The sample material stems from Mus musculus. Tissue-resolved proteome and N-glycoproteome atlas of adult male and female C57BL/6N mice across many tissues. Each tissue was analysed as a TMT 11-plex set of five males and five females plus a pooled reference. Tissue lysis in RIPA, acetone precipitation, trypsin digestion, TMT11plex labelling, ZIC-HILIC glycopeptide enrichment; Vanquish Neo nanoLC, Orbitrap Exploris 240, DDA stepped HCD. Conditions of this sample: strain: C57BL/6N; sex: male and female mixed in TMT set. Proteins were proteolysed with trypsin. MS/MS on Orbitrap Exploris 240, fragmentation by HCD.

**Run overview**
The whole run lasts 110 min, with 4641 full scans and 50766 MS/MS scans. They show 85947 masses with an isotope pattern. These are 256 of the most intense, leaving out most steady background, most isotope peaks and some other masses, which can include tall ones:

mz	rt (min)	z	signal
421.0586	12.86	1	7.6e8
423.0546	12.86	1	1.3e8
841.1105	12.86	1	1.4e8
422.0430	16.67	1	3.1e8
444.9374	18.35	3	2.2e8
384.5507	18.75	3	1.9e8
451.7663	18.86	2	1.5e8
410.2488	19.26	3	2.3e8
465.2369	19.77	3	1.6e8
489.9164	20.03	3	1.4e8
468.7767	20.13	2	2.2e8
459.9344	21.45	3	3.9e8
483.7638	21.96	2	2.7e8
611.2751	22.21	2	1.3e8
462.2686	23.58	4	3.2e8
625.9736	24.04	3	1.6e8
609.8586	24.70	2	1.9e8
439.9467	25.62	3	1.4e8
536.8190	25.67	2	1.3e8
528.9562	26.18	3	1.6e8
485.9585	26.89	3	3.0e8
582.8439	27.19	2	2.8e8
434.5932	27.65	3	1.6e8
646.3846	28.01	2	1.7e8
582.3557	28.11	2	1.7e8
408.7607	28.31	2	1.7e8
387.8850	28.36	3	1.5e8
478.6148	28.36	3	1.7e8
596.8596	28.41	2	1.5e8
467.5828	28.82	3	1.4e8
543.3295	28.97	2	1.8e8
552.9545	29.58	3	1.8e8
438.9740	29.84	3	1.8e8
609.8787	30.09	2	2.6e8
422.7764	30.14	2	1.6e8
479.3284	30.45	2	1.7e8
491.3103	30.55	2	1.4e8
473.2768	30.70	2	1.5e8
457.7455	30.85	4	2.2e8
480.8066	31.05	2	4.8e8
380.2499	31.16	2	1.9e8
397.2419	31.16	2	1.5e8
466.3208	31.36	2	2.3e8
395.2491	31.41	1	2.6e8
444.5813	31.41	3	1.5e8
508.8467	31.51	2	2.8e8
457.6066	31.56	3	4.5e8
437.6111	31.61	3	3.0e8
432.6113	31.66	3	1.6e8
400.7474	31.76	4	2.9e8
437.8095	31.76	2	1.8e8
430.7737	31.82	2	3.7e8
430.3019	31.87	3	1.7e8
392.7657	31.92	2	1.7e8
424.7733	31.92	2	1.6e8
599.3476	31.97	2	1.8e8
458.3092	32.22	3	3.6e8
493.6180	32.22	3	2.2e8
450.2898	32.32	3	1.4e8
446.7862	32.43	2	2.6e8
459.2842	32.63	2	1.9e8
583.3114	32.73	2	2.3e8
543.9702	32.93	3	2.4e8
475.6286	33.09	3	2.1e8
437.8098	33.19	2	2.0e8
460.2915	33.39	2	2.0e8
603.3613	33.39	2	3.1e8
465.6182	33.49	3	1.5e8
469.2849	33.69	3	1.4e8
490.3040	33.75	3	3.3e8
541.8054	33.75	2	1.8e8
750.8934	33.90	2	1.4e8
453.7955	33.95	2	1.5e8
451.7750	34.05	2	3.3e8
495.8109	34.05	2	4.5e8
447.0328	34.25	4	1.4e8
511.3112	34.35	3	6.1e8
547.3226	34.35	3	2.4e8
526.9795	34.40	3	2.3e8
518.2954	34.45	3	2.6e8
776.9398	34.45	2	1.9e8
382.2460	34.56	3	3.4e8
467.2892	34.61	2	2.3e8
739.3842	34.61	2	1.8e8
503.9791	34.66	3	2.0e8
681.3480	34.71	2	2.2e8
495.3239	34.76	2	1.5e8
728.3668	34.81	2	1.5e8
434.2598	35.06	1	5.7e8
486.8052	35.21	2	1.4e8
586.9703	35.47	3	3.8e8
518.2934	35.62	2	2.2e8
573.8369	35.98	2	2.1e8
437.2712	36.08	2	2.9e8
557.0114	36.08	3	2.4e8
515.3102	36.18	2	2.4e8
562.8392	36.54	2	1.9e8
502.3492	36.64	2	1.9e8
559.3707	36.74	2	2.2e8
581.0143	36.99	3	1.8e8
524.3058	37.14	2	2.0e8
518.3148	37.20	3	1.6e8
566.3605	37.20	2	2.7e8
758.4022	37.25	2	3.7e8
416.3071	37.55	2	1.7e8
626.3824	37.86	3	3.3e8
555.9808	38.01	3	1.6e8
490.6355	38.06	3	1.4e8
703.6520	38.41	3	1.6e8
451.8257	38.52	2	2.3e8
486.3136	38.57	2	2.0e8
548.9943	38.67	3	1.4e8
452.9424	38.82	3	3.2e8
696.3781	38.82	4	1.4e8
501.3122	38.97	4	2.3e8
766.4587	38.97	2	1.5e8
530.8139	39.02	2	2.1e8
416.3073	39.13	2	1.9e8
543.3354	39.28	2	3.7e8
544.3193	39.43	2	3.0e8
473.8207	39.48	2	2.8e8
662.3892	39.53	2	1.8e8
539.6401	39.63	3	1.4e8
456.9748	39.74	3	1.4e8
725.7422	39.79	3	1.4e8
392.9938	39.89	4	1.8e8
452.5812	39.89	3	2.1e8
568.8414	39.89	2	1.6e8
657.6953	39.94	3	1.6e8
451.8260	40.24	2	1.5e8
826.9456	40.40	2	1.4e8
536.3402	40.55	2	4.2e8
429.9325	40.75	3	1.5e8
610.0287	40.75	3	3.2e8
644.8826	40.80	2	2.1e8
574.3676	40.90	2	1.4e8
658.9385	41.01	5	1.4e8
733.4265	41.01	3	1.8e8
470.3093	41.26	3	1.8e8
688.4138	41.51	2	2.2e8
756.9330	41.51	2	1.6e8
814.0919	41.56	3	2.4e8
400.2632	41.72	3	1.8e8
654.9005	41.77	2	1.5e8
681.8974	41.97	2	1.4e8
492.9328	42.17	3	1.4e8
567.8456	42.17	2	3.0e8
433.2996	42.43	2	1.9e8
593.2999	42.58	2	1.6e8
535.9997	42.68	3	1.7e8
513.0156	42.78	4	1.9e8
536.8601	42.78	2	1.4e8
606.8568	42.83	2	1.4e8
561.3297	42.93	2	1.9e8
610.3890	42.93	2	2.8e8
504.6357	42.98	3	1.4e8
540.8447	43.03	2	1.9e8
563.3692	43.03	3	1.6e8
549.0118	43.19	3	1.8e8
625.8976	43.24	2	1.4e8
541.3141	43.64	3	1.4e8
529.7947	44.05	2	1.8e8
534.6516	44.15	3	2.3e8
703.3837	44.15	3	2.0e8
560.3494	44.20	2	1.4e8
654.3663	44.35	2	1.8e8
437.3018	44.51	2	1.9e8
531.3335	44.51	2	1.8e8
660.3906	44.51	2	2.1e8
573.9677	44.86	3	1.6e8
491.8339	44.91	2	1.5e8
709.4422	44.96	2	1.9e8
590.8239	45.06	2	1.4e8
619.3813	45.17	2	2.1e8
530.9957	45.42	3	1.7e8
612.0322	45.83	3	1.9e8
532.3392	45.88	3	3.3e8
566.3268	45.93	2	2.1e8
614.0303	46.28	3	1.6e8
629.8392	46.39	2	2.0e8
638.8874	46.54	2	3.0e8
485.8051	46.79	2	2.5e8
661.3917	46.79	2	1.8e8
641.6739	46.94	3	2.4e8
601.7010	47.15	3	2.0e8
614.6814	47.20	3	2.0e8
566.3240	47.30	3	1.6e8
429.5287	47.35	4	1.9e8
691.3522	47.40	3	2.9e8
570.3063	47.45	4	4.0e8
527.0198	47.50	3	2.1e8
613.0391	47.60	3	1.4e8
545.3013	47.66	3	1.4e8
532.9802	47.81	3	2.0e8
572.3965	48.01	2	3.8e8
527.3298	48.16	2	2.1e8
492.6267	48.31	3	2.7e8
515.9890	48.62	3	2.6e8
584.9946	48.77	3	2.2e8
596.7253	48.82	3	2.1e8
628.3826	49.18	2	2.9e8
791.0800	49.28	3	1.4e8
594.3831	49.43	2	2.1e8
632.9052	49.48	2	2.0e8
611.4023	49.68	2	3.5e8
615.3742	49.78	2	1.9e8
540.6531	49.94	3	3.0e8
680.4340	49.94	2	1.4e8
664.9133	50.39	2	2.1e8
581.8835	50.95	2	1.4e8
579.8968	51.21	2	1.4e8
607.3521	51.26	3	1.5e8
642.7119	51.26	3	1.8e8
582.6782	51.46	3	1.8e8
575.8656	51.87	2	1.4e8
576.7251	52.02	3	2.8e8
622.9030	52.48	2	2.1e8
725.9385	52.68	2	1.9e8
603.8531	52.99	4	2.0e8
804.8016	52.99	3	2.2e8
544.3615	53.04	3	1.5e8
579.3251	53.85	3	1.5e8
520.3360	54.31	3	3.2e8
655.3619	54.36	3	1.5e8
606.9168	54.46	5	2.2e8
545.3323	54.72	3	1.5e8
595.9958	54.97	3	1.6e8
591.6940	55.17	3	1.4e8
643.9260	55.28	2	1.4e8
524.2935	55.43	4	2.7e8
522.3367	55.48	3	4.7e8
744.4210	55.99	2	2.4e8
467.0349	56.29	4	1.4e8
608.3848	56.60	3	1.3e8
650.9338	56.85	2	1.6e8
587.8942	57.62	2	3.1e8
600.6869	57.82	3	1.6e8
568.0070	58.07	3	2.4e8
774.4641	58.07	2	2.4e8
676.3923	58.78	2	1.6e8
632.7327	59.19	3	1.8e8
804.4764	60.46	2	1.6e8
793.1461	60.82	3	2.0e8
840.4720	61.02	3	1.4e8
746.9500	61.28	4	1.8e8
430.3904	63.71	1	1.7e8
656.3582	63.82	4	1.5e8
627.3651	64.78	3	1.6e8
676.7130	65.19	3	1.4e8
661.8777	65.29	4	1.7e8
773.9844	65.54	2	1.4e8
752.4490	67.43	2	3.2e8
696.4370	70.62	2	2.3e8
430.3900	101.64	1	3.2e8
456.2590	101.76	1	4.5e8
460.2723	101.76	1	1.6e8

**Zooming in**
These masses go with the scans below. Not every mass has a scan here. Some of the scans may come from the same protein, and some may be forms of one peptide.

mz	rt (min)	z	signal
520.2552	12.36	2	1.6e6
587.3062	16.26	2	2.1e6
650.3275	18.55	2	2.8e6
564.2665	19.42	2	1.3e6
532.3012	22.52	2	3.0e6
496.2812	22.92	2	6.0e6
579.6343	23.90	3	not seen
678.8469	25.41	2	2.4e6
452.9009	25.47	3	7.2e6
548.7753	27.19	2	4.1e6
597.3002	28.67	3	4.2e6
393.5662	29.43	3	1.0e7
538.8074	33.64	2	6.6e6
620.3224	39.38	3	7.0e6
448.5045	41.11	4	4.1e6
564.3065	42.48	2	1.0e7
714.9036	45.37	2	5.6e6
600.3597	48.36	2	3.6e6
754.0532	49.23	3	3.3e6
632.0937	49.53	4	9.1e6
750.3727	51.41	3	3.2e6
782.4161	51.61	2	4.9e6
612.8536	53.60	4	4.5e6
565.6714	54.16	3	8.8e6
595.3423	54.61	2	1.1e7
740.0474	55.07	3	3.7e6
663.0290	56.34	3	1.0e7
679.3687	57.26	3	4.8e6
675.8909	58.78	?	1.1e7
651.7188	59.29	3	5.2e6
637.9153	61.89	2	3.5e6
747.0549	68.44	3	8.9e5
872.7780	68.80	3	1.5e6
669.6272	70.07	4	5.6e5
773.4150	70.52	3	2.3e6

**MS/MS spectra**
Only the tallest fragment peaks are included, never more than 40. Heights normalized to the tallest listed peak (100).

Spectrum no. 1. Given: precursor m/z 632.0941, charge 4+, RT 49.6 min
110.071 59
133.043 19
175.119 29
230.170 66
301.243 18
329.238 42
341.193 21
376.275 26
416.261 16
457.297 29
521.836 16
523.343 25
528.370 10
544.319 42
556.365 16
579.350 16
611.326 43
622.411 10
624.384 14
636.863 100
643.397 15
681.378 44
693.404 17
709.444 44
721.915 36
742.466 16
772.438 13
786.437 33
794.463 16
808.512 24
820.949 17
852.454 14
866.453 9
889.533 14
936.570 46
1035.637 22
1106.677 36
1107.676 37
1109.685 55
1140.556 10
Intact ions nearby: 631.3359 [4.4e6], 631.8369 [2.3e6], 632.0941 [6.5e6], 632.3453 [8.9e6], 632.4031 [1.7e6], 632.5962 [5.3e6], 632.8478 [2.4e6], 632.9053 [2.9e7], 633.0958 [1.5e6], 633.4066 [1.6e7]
Possible peptides:
- [+229.1629]-IK[+229.1629]LNDDDLGEC[+57.0215]LHQIQR, probability 99%
Fragment ions:
| m/z | ion |
|---|---|
| 175.119 | y1 |
| 416.261 | y3 |
| 544.319 | y4 |
| 681.378 | y5 |
| 341.193 | y5²⁺ |
| 794.463 | y6 |
| 1140.556 | y9 |
| 521.836 | b5²⁺ |
| 579.350 | b6²⁺ |
| 636.863 | b7²⁺ |
| 693.404 | b8²⁺ |
| 721.915 | b9²⁺ |
| 786.437 | b10²⁺ |
| 866.453 | b11²⁺ |
| 110.071 | imm H |
| 133.043 | imm C(cam) |
| 230.170 | whole tag |
Probably co-isolated: [+229.1629]-VQVSVFK[+229.1629] (2+, m/z 632.91): y1 376.275, b2 457.297, y2 523.343, b3 556.365, y3 622.411, b4 643.397, y4 709.444, b5 742.466, y5 808.512, b6 889.533, y6 936.570

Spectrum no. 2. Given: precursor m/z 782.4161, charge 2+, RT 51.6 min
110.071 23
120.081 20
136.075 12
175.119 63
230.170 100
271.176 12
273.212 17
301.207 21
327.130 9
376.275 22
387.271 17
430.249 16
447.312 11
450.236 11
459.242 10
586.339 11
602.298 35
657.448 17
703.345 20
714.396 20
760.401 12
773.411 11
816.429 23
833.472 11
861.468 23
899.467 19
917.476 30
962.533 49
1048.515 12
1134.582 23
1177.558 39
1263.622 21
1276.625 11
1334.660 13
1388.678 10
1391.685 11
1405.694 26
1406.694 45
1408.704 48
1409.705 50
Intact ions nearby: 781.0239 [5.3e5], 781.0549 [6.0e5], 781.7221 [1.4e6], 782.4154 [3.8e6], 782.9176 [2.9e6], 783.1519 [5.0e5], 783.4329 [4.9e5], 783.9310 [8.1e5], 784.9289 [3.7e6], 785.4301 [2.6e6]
Possible peptides:
- [+229.1629]-AEGDTLTMEVLR, probability 99%
Fragment ions:
| m/z | ion |
|---|---|
| 175.119 | y1 |
| 387.271 | y3 |
| 962.533 | y8 |
| 1134.582 | y10 |
| 1263.622 | y11 |
| 301.207 | b1 |
| 430.249 | b2 |
| 602.298 | b4 |
| 703.345 | b5 |
| 816.429 | b6 |
| 917.476 | b7 |
| 1048.515 | b8 |
| 1177.558 | b9 |
| 1276.625 | b10 |
| 271.176 | y2-NH3 |
| 899.467 | b7-H2O |
| 273.212 | a1 |
| 773.411 | p-H2O²⁺ |
| 230.170 | whole tag |

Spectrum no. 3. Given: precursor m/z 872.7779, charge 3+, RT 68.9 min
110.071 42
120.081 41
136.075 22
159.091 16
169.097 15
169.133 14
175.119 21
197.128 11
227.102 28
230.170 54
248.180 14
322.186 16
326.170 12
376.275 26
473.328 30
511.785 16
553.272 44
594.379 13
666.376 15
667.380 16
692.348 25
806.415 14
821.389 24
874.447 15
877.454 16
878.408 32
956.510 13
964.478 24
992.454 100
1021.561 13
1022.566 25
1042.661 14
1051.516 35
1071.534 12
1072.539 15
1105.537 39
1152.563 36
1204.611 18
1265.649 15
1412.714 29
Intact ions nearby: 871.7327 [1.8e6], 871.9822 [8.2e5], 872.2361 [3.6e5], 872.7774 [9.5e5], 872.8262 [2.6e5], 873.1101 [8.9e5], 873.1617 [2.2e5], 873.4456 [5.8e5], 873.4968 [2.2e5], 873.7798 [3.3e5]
Possible peptides:
- [+229.1629]-MTTEEGNLVFLTSSAQNIEFR, probability 99%
Fragment ions:
| m/z | ion |
|---|---|
| 175.119 | y1 |
| 322.186 | y2 |
| 806.415 | y6 |
| 877.454 | y7 |
| 964.478 | y8 |
| 1051.516 | y9 |
| 1152.563 | y10 |
| 1265.649 | y11 |
| 1412.714 | y12 |
| 692.348 | b4 |
| 821.389 | b5 |
| 878.408 | b6 |
| 992.454 | b7 |
| 1105.537 | b8 |
| 1204.611 | b9 |
| 120.081 | imm F |
| 230.170 | whole tag |

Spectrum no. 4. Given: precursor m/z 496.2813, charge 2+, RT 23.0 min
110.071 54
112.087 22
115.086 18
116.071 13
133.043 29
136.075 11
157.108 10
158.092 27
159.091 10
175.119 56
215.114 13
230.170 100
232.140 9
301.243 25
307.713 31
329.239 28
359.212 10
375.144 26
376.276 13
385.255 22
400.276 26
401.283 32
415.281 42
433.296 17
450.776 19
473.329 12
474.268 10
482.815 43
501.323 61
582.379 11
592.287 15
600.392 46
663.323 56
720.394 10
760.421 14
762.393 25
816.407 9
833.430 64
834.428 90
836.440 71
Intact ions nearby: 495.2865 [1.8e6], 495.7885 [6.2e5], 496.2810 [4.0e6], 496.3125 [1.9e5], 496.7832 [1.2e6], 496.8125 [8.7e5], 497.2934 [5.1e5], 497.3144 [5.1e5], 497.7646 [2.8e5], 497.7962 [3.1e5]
Possible peptides:
- [+229.1629]-VATVC[+57.0215]GR, probability 99%
Fragment ions:
| m/z | ion |
|---|---|
| 175.119 | y1 |
| 232.140 | y2 |
| 592.287 | y5 |
| 663.323 | y6 |
| 329.239 | b1 |
| 400.276 | b2 |
| 501.323 | b3 |
| 600.392 | b4 |
| 760.421 | b5 |
| 157.108 | y1-H2O |
| 158.092 | y1-NH3 |
| 215.114 | y2-NH3 |
| 375.144 | y3-NH3 |
| 582.379 | b4-H2O |
| 301.243 | a1 |
| 473.329 | a3 |
| 112.087 | imm R-NH3 |
| 133.043 | imm C(cam) |
| 230.170 | whole tag |

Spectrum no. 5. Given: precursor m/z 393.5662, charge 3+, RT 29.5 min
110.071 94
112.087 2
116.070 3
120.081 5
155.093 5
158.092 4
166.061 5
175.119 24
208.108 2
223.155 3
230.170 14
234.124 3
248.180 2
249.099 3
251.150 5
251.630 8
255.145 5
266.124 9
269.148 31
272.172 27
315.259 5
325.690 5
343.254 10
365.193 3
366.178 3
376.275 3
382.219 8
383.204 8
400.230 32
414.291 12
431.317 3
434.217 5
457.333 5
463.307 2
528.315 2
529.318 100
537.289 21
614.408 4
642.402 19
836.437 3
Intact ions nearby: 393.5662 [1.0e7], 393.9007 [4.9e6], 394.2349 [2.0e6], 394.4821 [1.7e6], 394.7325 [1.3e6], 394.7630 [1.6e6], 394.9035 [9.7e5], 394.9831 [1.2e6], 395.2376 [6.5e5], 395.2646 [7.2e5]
Possible peptides:
- [+229.1629]-IADLHQPR, probability 99%
Fragment ions:
| m/z | ion |
|---|---|
| 175.119 | y1 |
| 272.172 | y2 |
| 400.230 | y3 |
| 537.289 | y4 |
| 269.148 | y4²⁺ |
| 325.690 | y5²⁺ |
| 383.204 | y6²⁺ |
| 836.437 | y7 |
| 343.254 | b1 |
| 414.291 | b2 |
| 529.318 | b3 |
| 642.402 | b4 |
| 158.092 | y1-NH3 |
| 255.145 | y2-NH3 |
| 382.219 | y3-H2O |
| 315.259 | a1 |
| 614.408 | a4 |
| 223.155 | int LH-CO |
| 251.150 | int LH |
| 266.124 | int HQ |
| 366.178 | int DLH |
| 110.071 | imm H |
| 112.087 | imm R-NH3 |
| 230.170 | whole tag |

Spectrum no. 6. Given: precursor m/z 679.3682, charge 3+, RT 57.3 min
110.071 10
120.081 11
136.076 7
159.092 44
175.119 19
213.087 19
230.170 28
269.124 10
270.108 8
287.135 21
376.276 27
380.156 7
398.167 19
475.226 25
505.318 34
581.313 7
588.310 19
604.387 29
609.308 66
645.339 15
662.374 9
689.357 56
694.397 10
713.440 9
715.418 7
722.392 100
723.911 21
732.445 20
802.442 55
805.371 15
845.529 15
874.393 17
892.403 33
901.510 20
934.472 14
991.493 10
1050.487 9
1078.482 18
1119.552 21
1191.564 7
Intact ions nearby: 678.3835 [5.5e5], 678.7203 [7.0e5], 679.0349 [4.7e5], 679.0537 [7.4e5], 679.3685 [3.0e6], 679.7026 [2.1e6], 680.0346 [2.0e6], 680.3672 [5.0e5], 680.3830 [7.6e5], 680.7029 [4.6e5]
Possible peptides:
- [+229.1629]-ANTEC[+57.0215]SWIIQVEK[+229.1629], probability 99%
Fragment ions:
| m/z | ion |
|---|---|
| 376.276 | y1 |
| 505.318 | y2 |
| 604.387 | y3 |
| 732.445 | y4 |
| 845.529 | y5 |
| 645.339 | b4 |
| 805.371 | b5 |
| 892.403 | b6 |
| 1078.482 | b7 |
| 1191.564 | b8 |
| 715.418 | y4-NH3 |
| 874.393 | b6-H2O |
| 1050.487 | a7 |
| 159.092 | imm W |
| 230.170 | whole tag |

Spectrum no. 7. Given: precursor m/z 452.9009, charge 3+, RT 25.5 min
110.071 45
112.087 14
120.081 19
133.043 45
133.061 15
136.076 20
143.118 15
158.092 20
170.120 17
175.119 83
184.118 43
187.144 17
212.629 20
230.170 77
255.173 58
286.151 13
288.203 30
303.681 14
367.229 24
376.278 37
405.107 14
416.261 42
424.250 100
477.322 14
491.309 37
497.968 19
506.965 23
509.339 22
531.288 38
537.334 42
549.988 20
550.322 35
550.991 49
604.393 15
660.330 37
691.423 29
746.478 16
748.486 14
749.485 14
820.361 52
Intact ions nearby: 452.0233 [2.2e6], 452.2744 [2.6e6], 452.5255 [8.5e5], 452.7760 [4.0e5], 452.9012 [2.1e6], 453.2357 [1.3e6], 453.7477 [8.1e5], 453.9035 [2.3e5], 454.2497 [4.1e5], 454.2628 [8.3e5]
Possible peptides:
- [+229.1629]-HGIC[+57.0215]EDLQR, probability 99%
Fragment ions:
| m/z | ion |
|---|---|
| 175.119 | y1 |
| 416.261 | y3 |
| 531.288 | y4 |
| 660.330 | y5 |
| 820.361 | y6 |
| 367.229 | b1 |
| 184.118 | b1²⁺ |
| 424.250 | b2 |
| 212.629 | b2²⁺ |
| 537.334 | b3 |
| 158.092 | y1-NH3 |
| 286.151 | y2-NH3 |
| 509.339 | a3 |
| 405.107 | int C[+57.0215]ED |
| 110.071 | imm H |
| 112.087 | imm R-NH3 |
| 133.043 | imm C(cam) |
| 230.170 | whole tag |

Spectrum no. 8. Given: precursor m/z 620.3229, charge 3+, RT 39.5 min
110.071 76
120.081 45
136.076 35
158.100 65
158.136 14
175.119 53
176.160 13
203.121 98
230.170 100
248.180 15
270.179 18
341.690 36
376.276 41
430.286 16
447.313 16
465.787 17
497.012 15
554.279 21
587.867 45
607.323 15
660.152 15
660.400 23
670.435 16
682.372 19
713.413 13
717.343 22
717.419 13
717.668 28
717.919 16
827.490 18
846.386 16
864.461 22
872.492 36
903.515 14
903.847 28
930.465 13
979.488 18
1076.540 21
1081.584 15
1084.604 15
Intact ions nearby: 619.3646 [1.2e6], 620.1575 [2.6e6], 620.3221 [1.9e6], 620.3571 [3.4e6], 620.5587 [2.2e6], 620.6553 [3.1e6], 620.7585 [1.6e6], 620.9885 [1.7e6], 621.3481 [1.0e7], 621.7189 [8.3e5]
Possible peptides:
- [+229.1629]-VTHDTPDGSILMSTR, probability 99%
Fragment ions:
| m/z | ion |
|---|---|
| 175.119 | y1 |
| 607.323 | y5 |
| 864.461 | y8 |
| 979.488 | y9 |
| 1076.540 | y10 |
| 430.286 | b2 |
| 682.372 | b4 |
| 341.690 | b4²⁺ |
| 110.071 | imm H |
| 230.170 | whole tag |

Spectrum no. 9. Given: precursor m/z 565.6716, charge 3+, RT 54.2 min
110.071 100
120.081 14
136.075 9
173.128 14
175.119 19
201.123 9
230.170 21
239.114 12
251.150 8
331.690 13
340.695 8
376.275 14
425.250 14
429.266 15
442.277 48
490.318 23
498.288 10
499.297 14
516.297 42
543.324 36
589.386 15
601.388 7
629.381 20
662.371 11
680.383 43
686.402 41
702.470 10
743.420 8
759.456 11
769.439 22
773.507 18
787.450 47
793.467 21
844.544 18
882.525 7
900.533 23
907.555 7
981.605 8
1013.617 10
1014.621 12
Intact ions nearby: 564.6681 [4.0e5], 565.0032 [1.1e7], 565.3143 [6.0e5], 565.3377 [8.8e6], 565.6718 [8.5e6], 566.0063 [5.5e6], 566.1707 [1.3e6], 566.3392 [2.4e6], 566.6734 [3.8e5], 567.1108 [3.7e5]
Possible peptides:
- [+229.1629]-AGASLGTLLHTPGLR at M+2, probability 99%
Fragment ions:
| m/z | ion |
|---|---|
| 175.119 | y1 |
| 442.277 | y4 |
| 543.324 | y5 |
| 680.383 | y6 |
| 340.695 | y6²⁺ |
| 793.467 | y7 |
| 429.266 | b3 |
| 516.297 | b4 |
| 629.381 | b5 |
| 686.402 | b6 |
| 787.450 | b7 |
| 900.533 | b8 |
| 1013.617 | b9 |
| 425.250 | y4-NH3 |
| 662.371 | y6-H2O |
| 331.690 | y6-H2O²⁺ |
| 498.288 | b4-H2O |
| 769.439 | b7-H2O |
| 882.525 | b8-H2O |
| 601.388 | a5 |
| 759.456 | a7 |
| 173.128 | int SL-CO |
| 201.123 | int SL |
| 239.114 | int HT |
| 251.150 | int LH |
| 110.071 | imm H |
| 230.170 | whole tag |
| 1014.621 | b9+i |

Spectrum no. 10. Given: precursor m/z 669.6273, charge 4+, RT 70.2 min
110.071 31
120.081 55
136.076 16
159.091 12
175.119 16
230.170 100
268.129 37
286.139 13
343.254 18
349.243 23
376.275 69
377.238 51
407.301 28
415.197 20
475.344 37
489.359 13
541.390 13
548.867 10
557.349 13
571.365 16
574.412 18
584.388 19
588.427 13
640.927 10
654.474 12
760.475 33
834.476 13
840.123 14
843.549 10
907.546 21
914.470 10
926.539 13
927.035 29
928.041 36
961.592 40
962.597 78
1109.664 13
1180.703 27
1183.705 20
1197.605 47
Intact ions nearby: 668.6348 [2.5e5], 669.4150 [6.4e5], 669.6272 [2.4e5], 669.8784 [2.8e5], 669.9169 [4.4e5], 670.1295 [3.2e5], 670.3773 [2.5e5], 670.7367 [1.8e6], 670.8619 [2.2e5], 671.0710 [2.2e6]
Possible peptides:
- [+229.1629]-LVDLERDFQSLQQNVERK[+229.1629], probability 60%
Fragment ions:
| m/z | ion |
|---|---|
| 376.275 | y1 |
| 760.475 | y4 |
| 343.254 | b1 |
| 557.349 | b3 |
| 120.081 | imm F |
| 230.170 | whole tag |

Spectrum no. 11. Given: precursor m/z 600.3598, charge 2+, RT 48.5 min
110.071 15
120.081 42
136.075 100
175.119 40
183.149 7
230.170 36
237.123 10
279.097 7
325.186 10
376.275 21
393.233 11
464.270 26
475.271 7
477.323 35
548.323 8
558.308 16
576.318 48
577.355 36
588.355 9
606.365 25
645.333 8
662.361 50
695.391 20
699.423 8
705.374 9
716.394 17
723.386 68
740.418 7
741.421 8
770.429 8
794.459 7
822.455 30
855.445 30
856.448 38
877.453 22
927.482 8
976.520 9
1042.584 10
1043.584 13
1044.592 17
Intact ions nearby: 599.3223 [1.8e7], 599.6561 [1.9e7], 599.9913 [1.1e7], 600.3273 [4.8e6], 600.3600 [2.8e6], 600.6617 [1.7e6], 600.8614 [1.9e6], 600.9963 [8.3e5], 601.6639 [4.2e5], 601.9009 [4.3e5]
Possible peptides:
- [+229.1629]-GGAMLGPLVR, probability 90%
Fragment ions:
| m/z | ion |
|---|---|
| 175.119 | y1 |
| 393.233 | y7²⁺ |
| 716.394 | b6 |
| 230.170 | whole tag |
Probably co-isolated: [+229.1629]-YALYDATYETK[+229.1629] (3+, m/z 599.32): y1 376.275, b2 464.270, y2 477.323, b3 577.355, y3 606.365, b4 740.418, b5 855.445

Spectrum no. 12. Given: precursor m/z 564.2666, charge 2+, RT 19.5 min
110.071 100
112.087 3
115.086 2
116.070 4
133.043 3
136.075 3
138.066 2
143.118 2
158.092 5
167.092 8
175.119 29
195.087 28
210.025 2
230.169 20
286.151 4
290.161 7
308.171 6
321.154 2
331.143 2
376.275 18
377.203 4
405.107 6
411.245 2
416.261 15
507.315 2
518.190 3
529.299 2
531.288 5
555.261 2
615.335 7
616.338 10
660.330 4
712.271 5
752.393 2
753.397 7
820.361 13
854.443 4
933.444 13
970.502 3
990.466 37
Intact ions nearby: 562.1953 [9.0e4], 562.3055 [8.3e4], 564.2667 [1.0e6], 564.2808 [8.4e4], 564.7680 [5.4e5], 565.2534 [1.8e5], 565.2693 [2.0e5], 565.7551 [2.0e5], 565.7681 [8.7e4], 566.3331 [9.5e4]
Relative to scan 7, the neutral mass is about 229.16 Da lighter. Recurring here: that scan's y1, y3, y4, y5 and y6. Shifted by that mass: scan 7's b2 to 195.087, b3 to 308.171.
Possible peptides:
- HGIC[+57.0215]EDLQR, probability 99%
Fragment ions:
| m/z | ion |
|---|---|
| 175.119 | y1 |
| 416.261 | y3 |
| 531.288 | y4 |
| 660.330 | y5 |
| 820.361 | y6 |
| 933.444 | y7 |
| 990.466 | y8 |
| 195.087 | b2 |
| 308.171 | b3 |
| 712.271 | b6 |
| 158.092 | y1-NH3 |
| 286.151 | y2-NH3 |
| 290.161 | b3-H2O |
| 167.092 | a2 |
| 555.261 | p-H2O²⁺ |
| 331.143 | int GIC[+57.0215] |
| 405.107 | int C[+57.0215]ED |
| 518.190 | int IC[+57.0215]ED |
| 110.071 | imm H |
| 112.087 | imm R-NH3 |
| 133.043 | imm C(cam) |

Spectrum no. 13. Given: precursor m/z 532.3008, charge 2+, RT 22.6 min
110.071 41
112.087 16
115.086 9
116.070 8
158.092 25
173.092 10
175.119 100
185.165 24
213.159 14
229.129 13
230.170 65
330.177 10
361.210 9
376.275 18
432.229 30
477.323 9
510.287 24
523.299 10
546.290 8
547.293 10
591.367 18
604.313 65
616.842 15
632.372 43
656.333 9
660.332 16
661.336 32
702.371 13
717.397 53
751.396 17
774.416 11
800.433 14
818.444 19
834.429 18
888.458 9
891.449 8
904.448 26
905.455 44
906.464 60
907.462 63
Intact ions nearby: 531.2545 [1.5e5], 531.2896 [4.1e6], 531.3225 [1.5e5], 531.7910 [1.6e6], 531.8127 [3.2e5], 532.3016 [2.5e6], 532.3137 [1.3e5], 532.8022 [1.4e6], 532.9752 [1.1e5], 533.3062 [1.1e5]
Possible peptides:
- [+229.1629]-SDTALTAR, probability 99%
Fragment ions:
| m/z | ion |
|---|---|
| 175.119 | y1 |
| 632.372 | y6 |
| 432.229 | b2 |
| 604.313 | b4 |
| 717.397 | b5 |
| 818.444 | b6 |
| 158.092 | y1-NH3 |
| 229.129 | y2-NH3 |
| 330.177 | y3-NH3 |
| 800.433 | b6-H2O |
| 523.299 | p-H2O²⁺ |
| 112.087 | imm R-NH3 |
| 230.170 | whole tag |

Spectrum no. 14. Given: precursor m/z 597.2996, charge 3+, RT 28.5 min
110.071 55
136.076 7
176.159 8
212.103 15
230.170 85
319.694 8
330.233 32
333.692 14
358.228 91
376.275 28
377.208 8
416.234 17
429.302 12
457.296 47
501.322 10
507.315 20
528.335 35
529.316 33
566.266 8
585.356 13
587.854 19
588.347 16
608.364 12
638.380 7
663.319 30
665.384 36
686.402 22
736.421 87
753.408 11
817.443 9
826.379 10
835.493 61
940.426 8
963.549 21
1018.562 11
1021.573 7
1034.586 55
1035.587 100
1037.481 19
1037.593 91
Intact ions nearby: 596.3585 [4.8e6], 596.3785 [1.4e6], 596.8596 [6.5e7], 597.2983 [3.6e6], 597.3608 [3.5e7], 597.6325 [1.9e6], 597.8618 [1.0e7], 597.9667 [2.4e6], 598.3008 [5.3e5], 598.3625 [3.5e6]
Possible peptides:
- [+229.1629]-GEIHSPNYPNNYR, probability 99%
Fragment ions:
| m/z | ion |
|---|---|
| 566.266 | y4 |
| 663.319 | y5 |
| 826.379 | y6 |
| 940.426 | y7 |
| 1037.481 | y8 |
| 416.234 | b2 |
| 529.316 | b3 |
| 333.692 | b4²⁺ |
| 753.408 | b5 |
| 377.208 | b5²⁺ |
| 501.322 | a3 |
| 110.071 | imm H |
| 136.076 | imm Y |
| 230.170 | whole tag |
Probably co-isolated: [+229.1629]-QVAGTMK[+229.1629] (2+, m/z 596.86): y1 376.275, b2 457.296, y2 507.315, b3 528.335, b4 585.356, y3 608.364, y4 665.384, b5 686.402, y5 736.421, b6 817.443, y6 835.493

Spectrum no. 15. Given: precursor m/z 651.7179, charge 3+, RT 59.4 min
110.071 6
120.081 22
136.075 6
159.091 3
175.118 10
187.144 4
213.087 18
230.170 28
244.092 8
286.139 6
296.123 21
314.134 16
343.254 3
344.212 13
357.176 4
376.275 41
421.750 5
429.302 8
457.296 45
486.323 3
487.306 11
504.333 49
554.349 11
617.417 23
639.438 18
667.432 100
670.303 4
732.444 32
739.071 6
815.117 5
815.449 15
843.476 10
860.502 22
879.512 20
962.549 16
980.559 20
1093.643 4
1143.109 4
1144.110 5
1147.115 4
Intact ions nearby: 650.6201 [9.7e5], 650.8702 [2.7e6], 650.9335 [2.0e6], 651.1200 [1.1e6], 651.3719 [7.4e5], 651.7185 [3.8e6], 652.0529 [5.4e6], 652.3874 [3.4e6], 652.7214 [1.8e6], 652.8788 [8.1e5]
Possible peptides:
- [+229.1629]-NLPLPDTIQDIQK[+229.1629], probability 99%
Fragment ions:
| m/z | ion |
|---|---|
| 376.275 | y1 |
| 504.333 | y2 |
| 617.417 | y3 |
| 732.444 | y4 |
| 860.502 | y5 |
| 344.212 | b1 |
| 457.296 | b2 |
| 554.349 | b3 |
| 667.432 | b4 |
| 879.512 | b6 |
| 980.559 | b7 |
| 1093.643 | b8 |
| 486.323 | y2-H2O |
| 843.476 | y5-NH3 |
| 421.750 | y5-H2O²⁺ |
| 962.549 | b7-H2O |
| 429.302 | a2 |
| 639.438 | a4 |
| 213.087 | int PD |
| 244.092 | int QD |
| 296.123 | int PDT-H2O |
| 314.134 | int PDT |
| 357.176 | int IQD |
| 670.303 | int PDTIQD |
| 230.170 | whole tag |

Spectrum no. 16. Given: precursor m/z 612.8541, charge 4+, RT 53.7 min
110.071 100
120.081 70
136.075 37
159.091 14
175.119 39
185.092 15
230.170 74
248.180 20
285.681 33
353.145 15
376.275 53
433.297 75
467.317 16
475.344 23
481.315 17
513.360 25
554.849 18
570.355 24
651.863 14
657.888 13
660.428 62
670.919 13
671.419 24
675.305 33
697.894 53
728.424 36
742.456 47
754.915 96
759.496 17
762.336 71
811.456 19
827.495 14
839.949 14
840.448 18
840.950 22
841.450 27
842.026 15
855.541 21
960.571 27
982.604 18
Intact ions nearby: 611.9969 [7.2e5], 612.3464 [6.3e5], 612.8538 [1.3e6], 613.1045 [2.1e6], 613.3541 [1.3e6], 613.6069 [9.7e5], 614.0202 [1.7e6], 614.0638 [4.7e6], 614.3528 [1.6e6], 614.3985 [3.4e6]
Possible peptides:
- [+229.1629]-FK[+229.1629]NIFGNDNIVGTHGK[+229.1629], probability 99%
Fragment ions:
| m/z | ion |
|---|---|
| 376.275 | y1 |
| 433.297 | y2 |
| 570.355 | y3 |
| 285.681 | y3²⁺ |
| 728.424 | y5 |
| 827.495 | y6 |
| 481.315 | b4²⁺ |
| 554.849 | b5²⁺ |
| 697.894 | b8²⁺ |
| 754.915 | b9²⁺ |
| 811.456 | b10²⁺ |
| 110.071 | imm H |
| 120.081 | imm F |
| 230.170 | whole tag |

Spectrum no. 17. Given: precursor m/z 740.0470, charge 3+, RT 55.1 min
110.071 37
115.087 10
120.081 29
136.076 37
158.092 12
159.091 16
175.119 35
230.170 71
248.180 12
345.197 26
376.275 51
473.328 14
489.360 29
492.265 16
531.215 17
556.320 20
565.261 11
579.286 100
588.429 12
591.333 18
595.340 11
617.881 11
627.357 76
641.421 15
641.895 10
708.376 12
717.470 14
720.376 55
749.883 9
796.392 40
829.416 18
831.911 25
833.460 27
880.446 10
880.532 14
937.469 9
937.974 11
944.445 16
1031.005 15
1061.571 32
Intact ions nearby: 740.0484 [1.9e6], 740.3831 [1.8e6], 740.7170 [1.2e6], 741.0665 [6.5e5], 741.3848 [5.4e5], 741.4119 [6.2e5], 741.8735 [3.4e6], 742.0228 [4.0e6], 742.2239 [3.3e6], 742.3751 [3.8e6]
Possible peptides:
- [+229.1629]-DFVEILDGRDSDAPVQGR, probability 99%
Fragment ions:
| m/z | ion |
|---|---|
| 175.119 | y1 |
| 556.320 | y5 |
| 627.357 | y6 |
| 829.416 | y8 |
| 944.445 | y9 |
| 579.286 | y11²⁺ |
| 749.883 | y14²⁺ |
| 937.469 | y17²⁺ |
| 345.197 | b1 |
| 492.265 | b2 |
| 591.333 | b3 |
| 720.376 | b4 |
| 833.460 | b5 |
| 1061.571 | b7 |
| 796.392 | b12²⁺ |
| 831.911 | b13²⁺ |
| 880.446 | b14²⁺ |
| 158.092 | y1-NH3 |
| 120.081 | imm F |
| 230.170 | whole tag |
| 937.974 | y17²⁺+i |

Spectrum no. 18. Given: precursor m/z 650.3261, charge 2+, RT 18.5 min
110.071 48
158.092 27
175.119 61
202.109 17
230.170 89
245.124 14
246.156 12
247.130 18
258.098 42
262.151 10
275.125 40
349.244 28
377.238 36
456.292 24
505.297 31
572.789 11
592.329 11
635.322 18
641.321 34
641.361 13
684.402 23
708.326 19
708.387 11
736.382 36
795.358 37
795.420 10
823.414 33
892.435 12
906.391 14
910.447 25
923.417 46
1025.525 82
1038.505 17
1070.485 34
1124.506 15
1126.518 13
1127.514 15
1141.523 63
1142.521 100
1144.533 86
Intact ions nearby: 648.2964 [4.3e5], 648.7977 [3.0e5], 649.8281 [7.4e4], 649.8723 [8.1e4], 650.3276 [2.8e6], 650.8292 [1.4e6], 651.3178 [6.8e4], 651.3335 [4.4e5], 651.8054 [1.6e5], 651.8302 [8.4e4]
Possible peptides:
- [+229.1629]-FQSGSSSQSR, probability 99%
Fragment ions:
| m/z | ion |
|---|---|
| 175.119 | y1 |
| 262.151 | y2 |
| 708.326 | y7 |
| 795.358 | y8 |
| 923.417 | y9 |
| 377.238 | b1 |
| 505.297 | b2 |
| 592.329 | b3 |
| 736.382 | b5 |
| 823.414 | b6 |
| 910.447 | b7 |
| 1038.505 | b8 |
| 158.092 | y1-NH3 |
| 245.124 | y2-NH3 |
| 906.391 | y9-NH3 |
| 892.435 | b7-H2O |
| 349.244 | a1 |
| 708.387 | a5 |
| 795.420 | a6 |
| 641.321 | p-H2O²⁺ |
| 230.170 | whole tag |

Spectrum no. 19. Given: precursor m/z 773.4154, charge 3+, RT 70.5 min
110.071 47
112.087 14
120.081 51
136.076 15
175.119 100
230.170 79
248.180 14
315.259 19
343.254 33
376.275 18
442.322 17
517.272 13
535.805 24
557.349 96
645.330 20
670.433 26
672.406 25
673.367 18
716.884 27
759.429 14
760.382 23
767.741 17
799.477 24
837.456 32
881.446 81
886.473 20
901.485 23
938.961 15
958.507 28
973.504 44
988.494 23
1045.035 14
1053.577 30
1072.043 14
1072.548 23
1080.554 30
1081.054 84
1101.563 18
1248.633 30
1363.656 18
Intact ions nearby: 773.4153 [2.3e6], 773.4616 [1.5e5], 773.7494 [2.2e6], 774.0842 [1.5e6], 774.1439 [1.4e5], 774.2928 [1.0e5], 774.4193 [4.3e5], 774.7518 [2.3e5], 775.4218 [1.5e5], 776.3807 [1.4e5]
Possible peptides:
- [+229.1629]-LVDLERDFQSLQQNVER, probability 99%
Fragment ions:
| m/z | ion |
|---|---|
| 175.119 | y1 |
| 517.272 | y4 |
| 645.330 | y5 |
| 886.473 | y7 |
| 973.504 | y8 |
| 1101.563 | y9 |
| 1248.633 | y10 |
| 1363.656 | y11 |
| 760.382 | y12²⁺ |
| 881.446 | y14²⁺ |
| 938.961 | y15²⁺ |
| 988.494 | y16²⁺ |
| 343.254 | b1 |
| 442.322 | b2 |
| 557.349 | b3 |
| 670.433 | b4 |
| 799.477 | b5 |
| 535.805 | b7²⁺ |
| 673.367 | b9²⁺ |
| 716.884 | b10²⁺ |
| 837.456 | b12²⁺ |
| 901.485 | b13²⁺ |
| 958.507 | b14²⁺ |
| 1053.577 | b7-NH3 |
| 315.259 | a1 |
| 767.741 | p-NH3³⁺ |
| 112.087 | imm R-NH3 |
| 120.081 | imm F |
| 230.170 | whole tag |

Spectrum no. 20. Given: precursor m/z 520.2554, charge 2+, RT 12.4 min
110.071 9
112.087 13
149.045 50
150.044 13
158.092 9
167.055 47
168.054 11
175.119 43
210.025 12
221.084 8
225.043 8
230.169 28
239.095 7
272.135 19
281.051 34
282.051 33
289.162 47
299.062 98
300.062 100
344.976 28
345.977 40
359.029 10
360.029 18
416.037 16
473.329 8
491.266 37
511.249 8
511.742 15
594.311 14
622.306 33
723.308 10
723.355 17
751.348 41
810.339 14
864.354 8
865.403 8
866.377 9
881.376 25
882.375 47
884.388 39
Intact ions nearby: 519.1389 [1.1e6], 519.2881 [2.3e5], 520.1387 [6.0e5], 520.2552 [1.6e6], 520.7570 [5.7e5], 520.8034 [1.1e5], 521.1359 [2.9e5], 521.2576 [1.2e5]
Possible peptides:
- [+229.1629]-SSSMENR, probability 99%
Fragment ions:
| m/z | ion |
|---|---|
| 175.119 | y1 |
| 289.162 | y2 |
| 723.308 | y6 |
| 491.266 | b3 |
| 622.306 | b4 |
| 751.348 | b5 |
| 158.092 | y1-NH3 |
| 272.135 | y2-NH3 |
| 594.311 | a4 |
| 723.355 | a5 |
| 511.249 | p-H2O²⁺ |
| 511.742 | p-NH3²⁺ |
| 112.087 | imm R-NH3 |
| 230.169 | whole tag |

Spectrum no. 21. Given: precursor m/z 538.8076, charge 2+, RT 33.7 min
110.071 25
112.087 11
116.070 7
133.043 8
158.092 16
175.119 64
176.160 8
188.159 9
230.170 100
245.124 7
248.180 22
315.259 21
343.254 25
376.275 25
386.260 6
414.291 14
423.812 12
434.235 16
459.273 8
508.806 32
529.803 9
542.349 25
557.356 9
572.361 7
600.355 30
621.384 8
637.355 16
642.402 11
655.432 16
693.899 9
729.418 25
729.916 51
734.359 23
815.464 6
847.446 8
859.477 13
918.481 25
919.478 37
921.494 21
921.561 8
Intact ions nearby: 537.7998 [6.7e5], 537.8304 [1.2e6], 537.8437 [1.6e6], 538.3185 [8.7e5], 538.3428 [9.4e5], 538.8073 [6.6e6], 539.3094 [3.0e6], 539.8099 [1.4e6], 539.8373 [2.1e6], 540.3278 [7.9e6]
Possible peptides:
- [+229.1629]-IAQLC[+57.0215]SR, probability 99%
Fragment ions:
| m/z | ion |
|---|---|
| 175.119 | y1 |
| 734.359 | y6 |
| 343.254 | b1 |
| 414.291 | b2 |
| 542.349 | b3 |
| 655.432 | b4 |
| 815.464 | b5 |
| 158.092 | y1-NH3 |
| 245.124 | y2-NH3 |
| 315.259 | a1 |
| 529.803 | p-H2O²⁺ |
| 112.087 | imm R-NH3 |
| 133.043 | imm C(cam) |
| 230.170 | whole tag |

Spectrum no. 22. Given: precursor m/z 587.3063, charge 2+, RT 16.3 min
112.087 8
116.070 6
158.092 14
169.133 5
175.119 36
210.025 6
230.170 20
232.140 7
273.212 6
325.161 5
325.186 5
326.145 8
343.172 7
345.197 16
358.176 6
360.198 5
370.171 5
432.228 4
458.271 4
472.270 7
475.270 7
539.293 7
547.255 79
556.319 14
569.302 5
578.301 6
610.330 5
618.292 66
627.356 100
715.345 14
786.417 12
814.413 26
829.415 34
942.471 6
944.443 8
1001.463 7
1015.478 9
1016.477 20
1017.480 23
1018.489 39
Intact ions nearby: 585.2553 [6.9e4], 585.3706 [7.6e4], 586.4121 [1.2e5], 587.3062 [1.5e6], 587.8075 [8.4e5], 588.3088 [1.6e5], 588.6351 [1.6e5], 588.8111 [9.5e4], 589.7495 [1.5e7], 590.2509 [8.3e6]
Compared with scan 17, this peptide measures about 1044.52 Da lighter. Recurring here: that scan's b1, y1, y5, y6 and y8.
Possible peptides:
- [+229.1629]-DSDAPVQGR, probability 99%
Fragment ions:
| m/z | ion |
|---|---|
| 175.119 | y1 |
| 232.140 | y2 |
| 360.198 | y3 |
| 556.319 | y5 |
| 627.356 | y6 |
| 829.415 | y8 |
| 345.197 | b1 |
| 432.228 | b2 |
| 547.255 | b3 |
| 618.292 | b4 |
| 715.345 | b5 |
| 814.413 | b6 |
| 942.471 | b7 |
| 158.092 | y1-NH3 |
| 343.172 | y3-NH3 |
| 539.293 | y5-NH3 |
| 610.330 | y6-NH3 |
| 786.417 | a6 |
| 578.301 | p-H2O²⁺ |
| 325.186 | int PVQ |
| 112.087 | imm R-NH3 |
| 230.170 | whole tag |

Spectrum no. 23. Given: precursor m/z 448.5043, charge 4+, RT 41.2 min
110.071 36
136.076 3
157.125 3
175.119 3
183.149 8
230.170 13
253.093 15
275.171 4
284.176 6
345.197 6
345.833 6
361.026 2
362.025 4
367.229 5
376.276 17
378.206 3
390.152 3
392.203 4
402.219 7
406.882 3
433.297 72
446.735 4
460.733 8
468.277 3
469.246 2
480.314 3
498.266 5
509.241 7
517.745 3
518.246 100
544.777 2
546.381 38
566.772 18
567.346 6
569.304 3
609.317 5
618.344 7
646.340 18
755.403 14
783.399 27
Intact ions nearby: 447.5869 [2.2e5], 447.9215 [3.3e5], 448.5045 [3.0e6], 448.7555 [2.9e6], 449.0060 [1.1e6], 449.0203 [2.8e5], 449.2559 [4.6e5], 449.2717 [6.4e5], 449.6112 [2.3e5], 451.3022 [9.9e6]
Possible peptides:
- [+229.1629]-DGPFHHDPILGK[+229.1629], probability 99%
Fragment ions:
| m/z | ion |
|---|---|
| 376.276 | y1 |
| 433.297 | y2 |
| 546.381 | y3 |
| 345.197 | b1 |
| 402.219 | b2 |
| 646.340 | b4 |
| 783.399 | b5 |
| 392.203 | b5²⁺ |
| 460.733 | b6²⁺ |
| 518.246 | b7²⁺ |
| 345.833 | b7³⁺ |
| 566.772 | b8²⁺ |
| 509.241 | b7-H2O²⁺ |
| 618.344 | a4 |
| 755.403 | a5 |
| 253.093 | int HD |
| 390.152 | int HHD |
| 110.071 | imm H |
| 230.170 | whole tag |

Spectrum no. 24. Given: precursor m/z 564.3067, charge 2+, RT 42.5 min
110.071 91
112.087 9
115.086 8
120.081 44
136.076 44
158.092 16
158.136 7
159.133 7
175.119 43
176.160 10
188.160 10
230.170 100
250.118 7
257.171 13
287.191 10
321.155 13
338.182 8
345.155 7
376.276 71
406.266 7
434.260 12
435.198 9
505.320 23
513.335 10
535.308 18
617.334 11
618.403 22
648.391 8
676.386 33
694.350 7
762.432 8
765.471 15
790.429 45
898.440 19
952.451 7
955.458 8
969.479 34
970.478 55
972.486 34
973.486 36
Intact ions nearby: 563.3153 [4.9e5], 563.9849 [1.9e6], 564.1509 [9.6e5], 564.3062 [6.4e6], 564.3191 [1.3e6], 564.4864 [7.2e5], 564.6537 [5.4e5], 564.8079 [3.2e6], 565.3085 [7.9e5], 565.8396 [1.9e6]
Possible peptides:
- [+229.1629]-GFEINYR, probability 99%
Fragment ions:
| m/z | ion |
|---|---|
| 175.119 | y1 |
| 338.182 | y2 |
| 694.350 | y5 |
| 287.191 | b1 |
| 434.260 | b2 |
| 676.386 | b4 |
| 790.429 | b5 |
| 158.092 | y1-NH3 |
| 321.155 | y2-NH3 |
| 435.198 | y3-NH3 |
| 406.266 | a2 |
| 535.308 | a3 |
| 648.391 | a4 |
| 762.432 | a5 |
| 112.087 | imm R-NH3 |
| 120.081 | imm F |
| 136.076 | imm Y |
| 230.170 | whole tag |

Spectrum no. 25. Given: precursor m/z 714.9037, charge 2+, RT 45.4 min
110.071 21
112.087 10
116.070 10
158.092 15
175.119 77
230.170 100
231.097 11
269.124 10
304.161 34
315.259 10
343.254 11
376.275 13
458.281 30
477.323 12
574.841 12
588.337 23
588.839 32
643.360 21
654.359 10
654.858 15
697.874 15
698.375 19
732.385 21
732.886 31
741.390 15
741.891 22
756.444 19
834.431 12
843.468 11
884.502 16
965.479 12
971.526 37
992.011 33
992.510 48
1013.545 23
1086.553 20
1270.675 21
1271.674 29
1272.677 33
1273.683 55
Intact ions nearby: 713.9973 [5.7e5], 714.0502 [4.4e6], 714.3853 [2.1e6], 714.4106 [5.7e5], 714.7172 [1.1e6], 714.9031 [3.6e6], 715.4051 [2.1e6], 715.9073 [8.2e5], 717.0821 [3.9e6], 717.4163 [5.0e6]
Possible peptides:
- [+229.1629]-LDQGLQELQR, probability 99%
Fragment ions:
| m/z | ion |
|---|---|
| 175.119 | y1 |
| 843.468 | y7 |
| 971.526 | y8 |
| 1086.553 | y9 |
| 343.254 | b1 |
| 458.281 | b2 |
| 643.360 | b4 |
| 756.444 | b5 |
| 884.502 | b6 |
| 1013.545 | b7 |
| 158.092 | y1-NH3 |
| 315.259 | a1 |
| 112.087 | imm R-NH3 |
| 230.170 | whole tag |

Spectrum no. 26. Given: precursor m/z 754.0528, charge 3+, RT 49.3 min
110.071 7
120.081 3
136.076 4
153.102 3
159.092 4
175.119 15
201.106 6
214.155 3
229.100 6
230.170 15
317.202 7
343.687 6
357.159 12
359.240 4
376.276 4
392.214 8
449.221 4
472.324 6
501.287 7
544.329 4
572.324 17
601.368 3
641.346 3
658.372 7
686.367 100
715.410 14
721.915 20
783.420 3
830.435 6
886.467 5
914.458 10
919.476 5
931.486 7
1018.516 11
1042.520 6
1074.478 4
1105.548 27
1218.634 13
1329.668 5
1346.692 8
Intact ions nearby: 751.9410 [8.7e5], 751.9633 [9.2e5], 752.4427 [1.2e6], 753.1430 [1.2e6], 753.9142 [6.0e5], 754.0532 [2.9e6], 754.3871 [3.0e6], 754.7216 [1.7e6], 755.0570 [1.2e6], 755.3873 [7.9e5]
Possible peptides:
- [+229.1629]-SPSANPMQISSTDNELAIR, probability 99%
Fragment ions:
| m/z | ion |
|---|---|
| 175.119 | y1 |
| 359.240 | y3 |
| 472.324 | y4 |
| 601.368 | y5 |
| 715.410 | y6 |
| 830.435 | y7 |
| 931.486 | y8 |
| 1018.516 | y9 |
| 1105.548 | y10 |
| 1218.634 | y11 |
| 1346.692 | y12 |
| 317.202 | b1 |
| 501.287 | b3 |
| 572.324 | b4 |
| 686.367 | b5 |
| 783.420 | b6 |
| 914.458 | b7 |
| 1042.520 | b8 |
| 1329.668 | b11 |
| 544.329 | a4 |
| 658.372 | a5 |
| 886.467 | a7 |
| 201.106 | int PM-CO |
| 229.100 | int PM |
| 357.159 | int PMQ |
| 230.170 | whole tag |

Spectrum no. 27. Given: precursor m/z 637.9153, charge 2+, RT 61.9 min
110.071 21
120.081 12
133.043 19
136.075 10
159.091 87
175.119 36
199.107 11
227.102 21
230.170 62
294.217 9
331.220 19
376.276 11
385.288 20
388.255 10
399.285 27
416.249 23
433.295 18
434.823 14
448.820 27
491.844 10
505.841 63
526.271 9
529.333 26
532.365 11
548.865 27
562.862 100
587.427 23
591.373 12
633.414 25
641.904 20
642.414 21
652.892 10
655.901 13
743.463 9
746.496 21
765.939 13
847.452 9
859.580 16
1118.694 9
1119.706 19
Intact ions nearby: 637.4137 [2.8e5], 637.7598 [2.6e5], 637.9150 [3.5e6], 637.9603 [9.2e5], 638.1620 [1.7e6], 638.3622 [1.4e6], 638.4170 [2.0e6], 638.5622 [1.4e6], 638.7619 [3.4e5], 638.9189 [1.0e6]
Possible peptides:
- [+229.1629]-WLITVGK[+229.1629], probability 99%
Fragment ions:
| m/z | ion |
|---|---|
| 376.276 | y1 |
| 433.295 | y2 |
| 532.365 | y3 |
| 633.414 | y4 |
| 746.496 | y5 |
| 859.580 | y6 |
| 416.249 | b1 |
| 529.333 | b2 |
| 642.414 | b3 |
| 743.463 | b4 |
| 388.255 | a1 |
| 159.091 | imm W |
| 230.170 | whole tag |

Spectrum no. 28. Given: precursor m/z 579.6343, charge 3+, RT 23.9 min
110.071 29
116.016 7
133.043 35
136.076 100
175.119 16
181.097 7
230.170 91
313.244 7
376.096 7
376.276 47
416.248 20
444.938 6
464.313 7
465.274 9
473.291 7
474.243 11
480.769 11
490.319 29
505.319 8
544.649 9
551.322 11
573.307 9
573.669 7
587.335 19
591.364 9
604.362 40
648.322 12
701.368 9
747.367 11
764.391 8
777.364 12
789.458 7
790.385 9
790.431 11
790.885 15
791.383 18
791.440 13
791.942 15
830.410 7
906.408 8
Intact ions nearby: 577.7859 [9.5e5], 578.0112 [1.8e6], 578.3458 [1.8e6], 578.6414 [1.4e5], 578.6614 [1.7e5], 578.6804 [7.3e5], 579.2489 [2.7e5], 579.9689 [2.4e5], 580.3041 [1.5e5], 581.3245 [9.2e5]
Possible peptides:
- [+229.1629]-SAMEEEPSRDK[+229.1629], probability 90%
Fragment ions:
| m/z | ion |
|---|---|
| 376.276 | y1 |
| 416.248 | y5²⁺ |
| 480.769 | y6²⁺ |
| 648.322 | b4 |
| 777.364 | b5 |
| 906.408 | b6 |
| 473.291 | y2-H2O |
| 230.170 | whole tag |

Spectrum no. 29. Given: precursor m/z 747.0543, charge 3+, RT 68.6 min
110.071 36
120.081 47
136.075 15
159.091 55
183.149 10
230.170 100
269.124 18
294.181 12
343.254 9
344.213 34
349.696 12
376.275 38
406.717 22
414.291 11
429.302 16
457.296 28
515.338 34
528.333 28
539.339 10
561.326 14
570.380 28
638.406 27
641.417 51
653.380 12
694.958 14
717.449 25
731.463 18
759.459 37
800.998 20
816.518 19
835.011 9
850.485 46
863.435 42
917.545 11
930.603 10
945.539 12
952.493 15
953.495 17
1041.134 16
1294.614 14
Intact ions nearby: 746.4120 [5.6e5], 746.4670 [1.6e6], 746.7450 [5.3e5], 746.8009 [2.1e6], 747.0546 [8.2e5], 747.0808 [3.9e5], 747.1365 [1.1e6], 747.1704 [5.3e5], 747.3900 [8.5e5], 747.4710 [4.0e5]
Possible peptides:
- [+229.1629]-IATPFWPGNYPLNSNYR, probability 90%
Fragment ions:
| m/z | ion |
|---|---|
| 863.435 | y7 |
| 1294.614 | y11 |
| 343.254 | b1 |
| 414.291 | b2 |
| 515.338 | b3 |
| 759.459 | b5 |
| 945.539 | b6 |
| 731.463 | a5 |
| 917.545 | a6 |
| 269.124 | int PGN |
| 120.081 | imm F |
| 136.075 | imm Y |
| 159.091 | imm W |
| 230.170 | whole tag |
Probably co-isolated: [+229.1629]-NILFVITK[+229.1629]PDVYK[+229.1629] (3+, m/z 746.47): y1 376.275, b2 457.296, y2 539.339, b3 570.380, y3 638.406, b4 717.449, b5 816.518, y5 850.485

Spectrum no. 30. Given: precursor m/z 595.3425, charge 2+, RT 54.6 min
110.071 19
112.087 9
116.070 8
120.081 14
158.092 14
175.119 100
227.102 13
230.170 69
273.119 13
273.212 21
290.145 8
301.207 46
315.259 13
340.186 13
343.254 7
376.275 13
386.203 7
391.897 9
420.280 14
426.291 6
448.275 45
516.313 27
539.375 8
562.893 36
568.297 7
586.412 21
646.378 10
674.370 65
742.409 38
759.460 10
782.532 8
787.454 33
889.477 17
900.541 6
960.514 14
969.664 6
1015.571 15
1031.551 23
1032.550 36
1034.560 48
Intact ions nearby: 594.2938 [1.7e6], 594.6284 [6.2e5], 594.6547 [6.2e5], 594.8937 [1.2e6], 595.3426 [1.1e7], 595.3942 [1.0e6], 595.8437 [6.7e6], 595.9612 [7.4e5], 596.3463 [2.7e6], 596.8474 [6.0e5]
Possible peptides:
- [+229.1629]-AFPELLDR, probability 99%
Fragment ions:
| m/z | ion |
|---|---|
| 175.119 | y1 |
| 290.145 | y2 |
| 516.313 | y4 |
| 742.409 | y6 |
| 889.477 | y7 |
| 301.207 | b1 |
| 448.275 | b2 |
| 674.370 | b4 |
| 787.454 | b5 |
| 900.541 | b6 |
| 1015.571 | b7 |
| 158.092 | y1-NH3 |
| 273.119 | y2-NH3 |
| 386.203 | y3-NH3 |
| 273.212 | a1 |
| 420.280 | a2 |
| 646.378 | a4 |
| 759.460 | a5 |
| 227.102 | int PE |
| 340.186 | int PEL |
| 568.297 | int PELLD |
| 112.087 | imm R-NH3 |
| 120.081 | imm F |
| 230.170 | whole tag |

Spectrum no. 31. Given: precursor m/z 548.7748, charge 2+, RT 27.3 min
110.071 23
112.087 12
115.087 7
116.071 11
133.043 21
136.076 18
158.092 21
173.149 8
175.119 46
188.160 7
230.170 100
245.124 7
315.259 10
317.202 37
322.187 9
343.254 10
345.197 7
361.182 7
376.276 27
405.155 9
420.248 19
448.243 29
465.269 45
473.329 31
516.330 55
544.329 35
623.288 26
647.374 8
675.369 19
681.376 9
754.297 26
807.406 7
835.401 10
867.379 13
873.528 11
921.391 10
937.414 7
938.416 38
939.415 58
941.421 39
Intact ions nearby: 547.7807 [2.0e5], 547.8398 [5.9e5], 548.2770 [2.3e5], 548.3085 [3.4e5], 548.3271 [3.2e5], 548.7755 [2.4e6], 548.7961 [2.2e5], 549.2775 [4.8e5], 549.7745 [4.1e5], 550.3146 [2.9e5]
Possible peptides:
- [+229.1629]-LSNMC[+57.0215]SR, probability 99%
Fragment ions:
| m/z | ion |
|---|---|
| 175.119 | y1 |
| 754.297 | y6 |
| 343.254 | b1 |
| 544.329 | b3 |
| 675.369 | b4 |
| 835.401 | b5 |
| 158.092 | y1-NH3 |
| 245.124 | y2-NH3 |
| 405.155 | y3-NH3 |
| 315.259 | a1 |
| 516.330 | a3 |
| 647.374 | a4 |
| 807.406 | a5 |
| 112.087 | imm R-NH3 |
| 133.043 | imm C(cam) |
| 230.170 | whole tag |

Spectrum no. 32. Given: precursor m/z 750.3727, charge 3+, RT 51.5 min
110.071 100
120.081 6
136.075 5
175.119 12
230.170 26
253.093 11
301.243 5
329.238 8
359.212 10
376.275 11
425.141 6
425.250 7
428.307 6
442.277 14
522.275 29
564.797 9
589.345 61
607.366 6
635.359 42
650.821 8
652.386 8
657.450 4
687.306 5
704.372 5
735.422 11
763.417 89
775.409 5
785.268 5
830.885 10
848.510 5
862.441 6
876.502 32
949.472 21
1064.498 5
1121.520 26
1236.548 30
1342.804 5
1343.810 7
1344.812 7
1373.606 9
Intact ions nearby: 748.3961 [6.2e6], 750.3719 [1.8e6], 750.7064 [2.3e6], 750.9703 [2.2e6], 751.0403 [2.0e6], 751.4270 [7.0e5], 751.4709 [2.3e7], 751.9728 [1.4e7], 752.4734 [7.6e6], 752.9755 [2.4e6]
Possible peptides:
- [+229.1629]-EYLQIHDGDSSADFPLGR, probability 99%
Fragment ions:
| m/z | ion |
|---|---|
| 175.119 | y1 |
| 442.277 | y4 |
| 589.345 | y5 |
| 704.372 | y6 |
| 775.409 | y7 |
| 862.441 | y8 |
| 949.472 | y9 |
| 1064.498 | y10 |
| 1121.520 | y11 |
| 1236.548 | y12 |
| 1373.606 | y13 |
| 687.306 | y13²⁺ |
| 359.212 | b1 |
| 522.275 | b2 |
| 635.359 | b3 |
| 763.417 | b4 |
| 876.502 | b5 |
| 564.797 | b7²⁺ |
| 650.821 | b9²⁺ |
| 830.885 | b13²⁺ |
| 425.250 | y4-NH3 |
| 607.366 | a3 |
| 735.422 | a4 |
| 848.510 | a5 |
| 253.093 | int HD |
| 425.141 | int HDGD |
| 110.071 | imm H |
| 120.081 | imm F |
| 136.075 | imm Y |
| 230.170 | whole tag |

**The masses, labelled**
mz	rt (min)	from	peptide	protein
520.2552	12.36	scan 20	[+229.1629]-SSSMENR	Cubn
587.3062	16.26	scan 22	[+229.1629]-DSDAPVQGR	Cubn
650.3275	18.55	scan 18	[+229.1629]-FQSGSSSQSR	Cubn
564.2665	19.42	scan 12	HGIC[+57.0215]EDLQR	Cubn
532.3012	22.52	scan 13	[+229.1629]-SDTALTAR	Cubn
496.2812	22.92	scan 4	[+229.1629]-VATVC[+57.0215]GR	Cubn
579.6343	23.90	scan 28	[+229.1629]-SAMEEEPSRDK[+229.1629]	Slc22a12
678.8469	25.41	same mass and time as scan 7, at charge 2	[+229.1629]-HGIC[+57.0215]EDLQR	Cubn
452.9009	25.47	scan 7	[+229.1629]-HGIC[+57.0215]EDLQR	Cubn
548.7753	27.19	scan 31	[+229.1629]-LSNMC[+57.0215]SR	Cubn
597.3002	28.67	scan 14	[+229.1629]-GEIHSPNYPNNYR	Cubn
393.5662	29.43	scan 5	[+229.1629]-IADLHQPR	Cubn
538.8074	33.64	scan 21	[+229.1629]-IAQLC[+57.0215]SR	Cubn
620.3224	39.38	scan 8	[+229.1629]-VTHDTPDGSILMSTR	Slc22a12
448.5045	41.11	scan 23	[+229.1629]-DGPFHHDPILGK[+229.1629]	Cubn
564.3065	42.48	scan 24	[+229.1629]-GFEINYR	Cubn
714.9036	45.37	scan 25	[+229.1629]-LDQGLQELQR	Slc22a12
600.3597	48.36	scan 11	[+229.1629]-GGAMLGPLVR	Slc22a12
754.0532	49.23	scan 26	[+229.1629]-SPSANPMQISSTDNELAIR	Cubn
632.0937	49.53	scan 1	[+229.1629]-IK[+229.1629]LNDDDLGEC[+57.0215]LHQIQR	Cubn
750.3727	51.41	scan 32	[+229.1629]-EYLQIHDGDSSADFPLGR	Cubn
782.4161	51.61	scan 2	[+229.1629]-AEGDTLTMEVLR	Slc22a12
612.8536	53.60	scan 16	[+229.1629]-FK[+229.1629]NIFGNDNIVGTHGK[+229.1629]	Cubn
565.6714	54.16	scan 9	[+229.1629]-AGASLGTLLHTPGLR at M+2	Slc22a12
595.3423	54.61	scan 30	[+229.1629]-AFPELLDR	Slc22a12
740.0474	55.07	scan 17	[+229.1629]-DFVEILDGRDSDAPVQGR	Cubn
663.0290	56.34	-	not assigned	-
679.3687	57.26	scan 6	[+229.1629]-ANTEC[+57.0215]SWIIQVEK[+229.1629]	Cubn
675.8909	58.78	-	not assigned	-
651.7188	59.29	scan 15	[+229.1629]-NLPLPDTIQDIQK[+229.1629]	Slc22a12
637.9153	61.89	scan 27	[+229.1629]-WLITVGK[+229.1629]	Slc22a12
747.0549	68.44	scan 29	[+229.1629]-IATPFWPGNYPLNSNYR	Cubn
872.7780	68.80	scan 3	[+229.1629]-MTTEEGNLVFLTSSAQNIEFR	Cubn
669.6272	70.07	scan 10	[+229.1629]-LVDLERDFQSLQQNVERK[+229.1629] (uncertain)	Cubn, if the peptide is right
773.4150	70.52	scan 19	[+229.1629]-LVDLERDFQSLQQNVER	Cubn

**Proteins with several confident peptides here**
- Scans 1, 3, 4, 5, 6, 7, 12, 13, 14, 16, 17, 18, 19, 20, 21, 22, 23, 24, 26, 29, 31 and 32: 21 peptides of Cubilin (Cubn, Q9JLB4). These scans cover residues 33-61, 68-84, 114-130, 224-232, 395-401, 530-547, 652-663, 913-919, 1145-1152, 1269-1275, 1462-1487, 1519-1544, 1577-1583, 1601-1610, 1678-1695 and 1847-1879 of its 3623 residues. Scan 10 may belong here too.
- Scans 2, 8, 9, 11, 15, 25, 27, 28 and 30: 9 peptides of Solute carrier family 22 member 12 (Slc22a12, Q8CFZ5). These scans cover residues 2-9, 285-301, 310-347, 478-487, 520-532 and 538-552 of its 553 residues.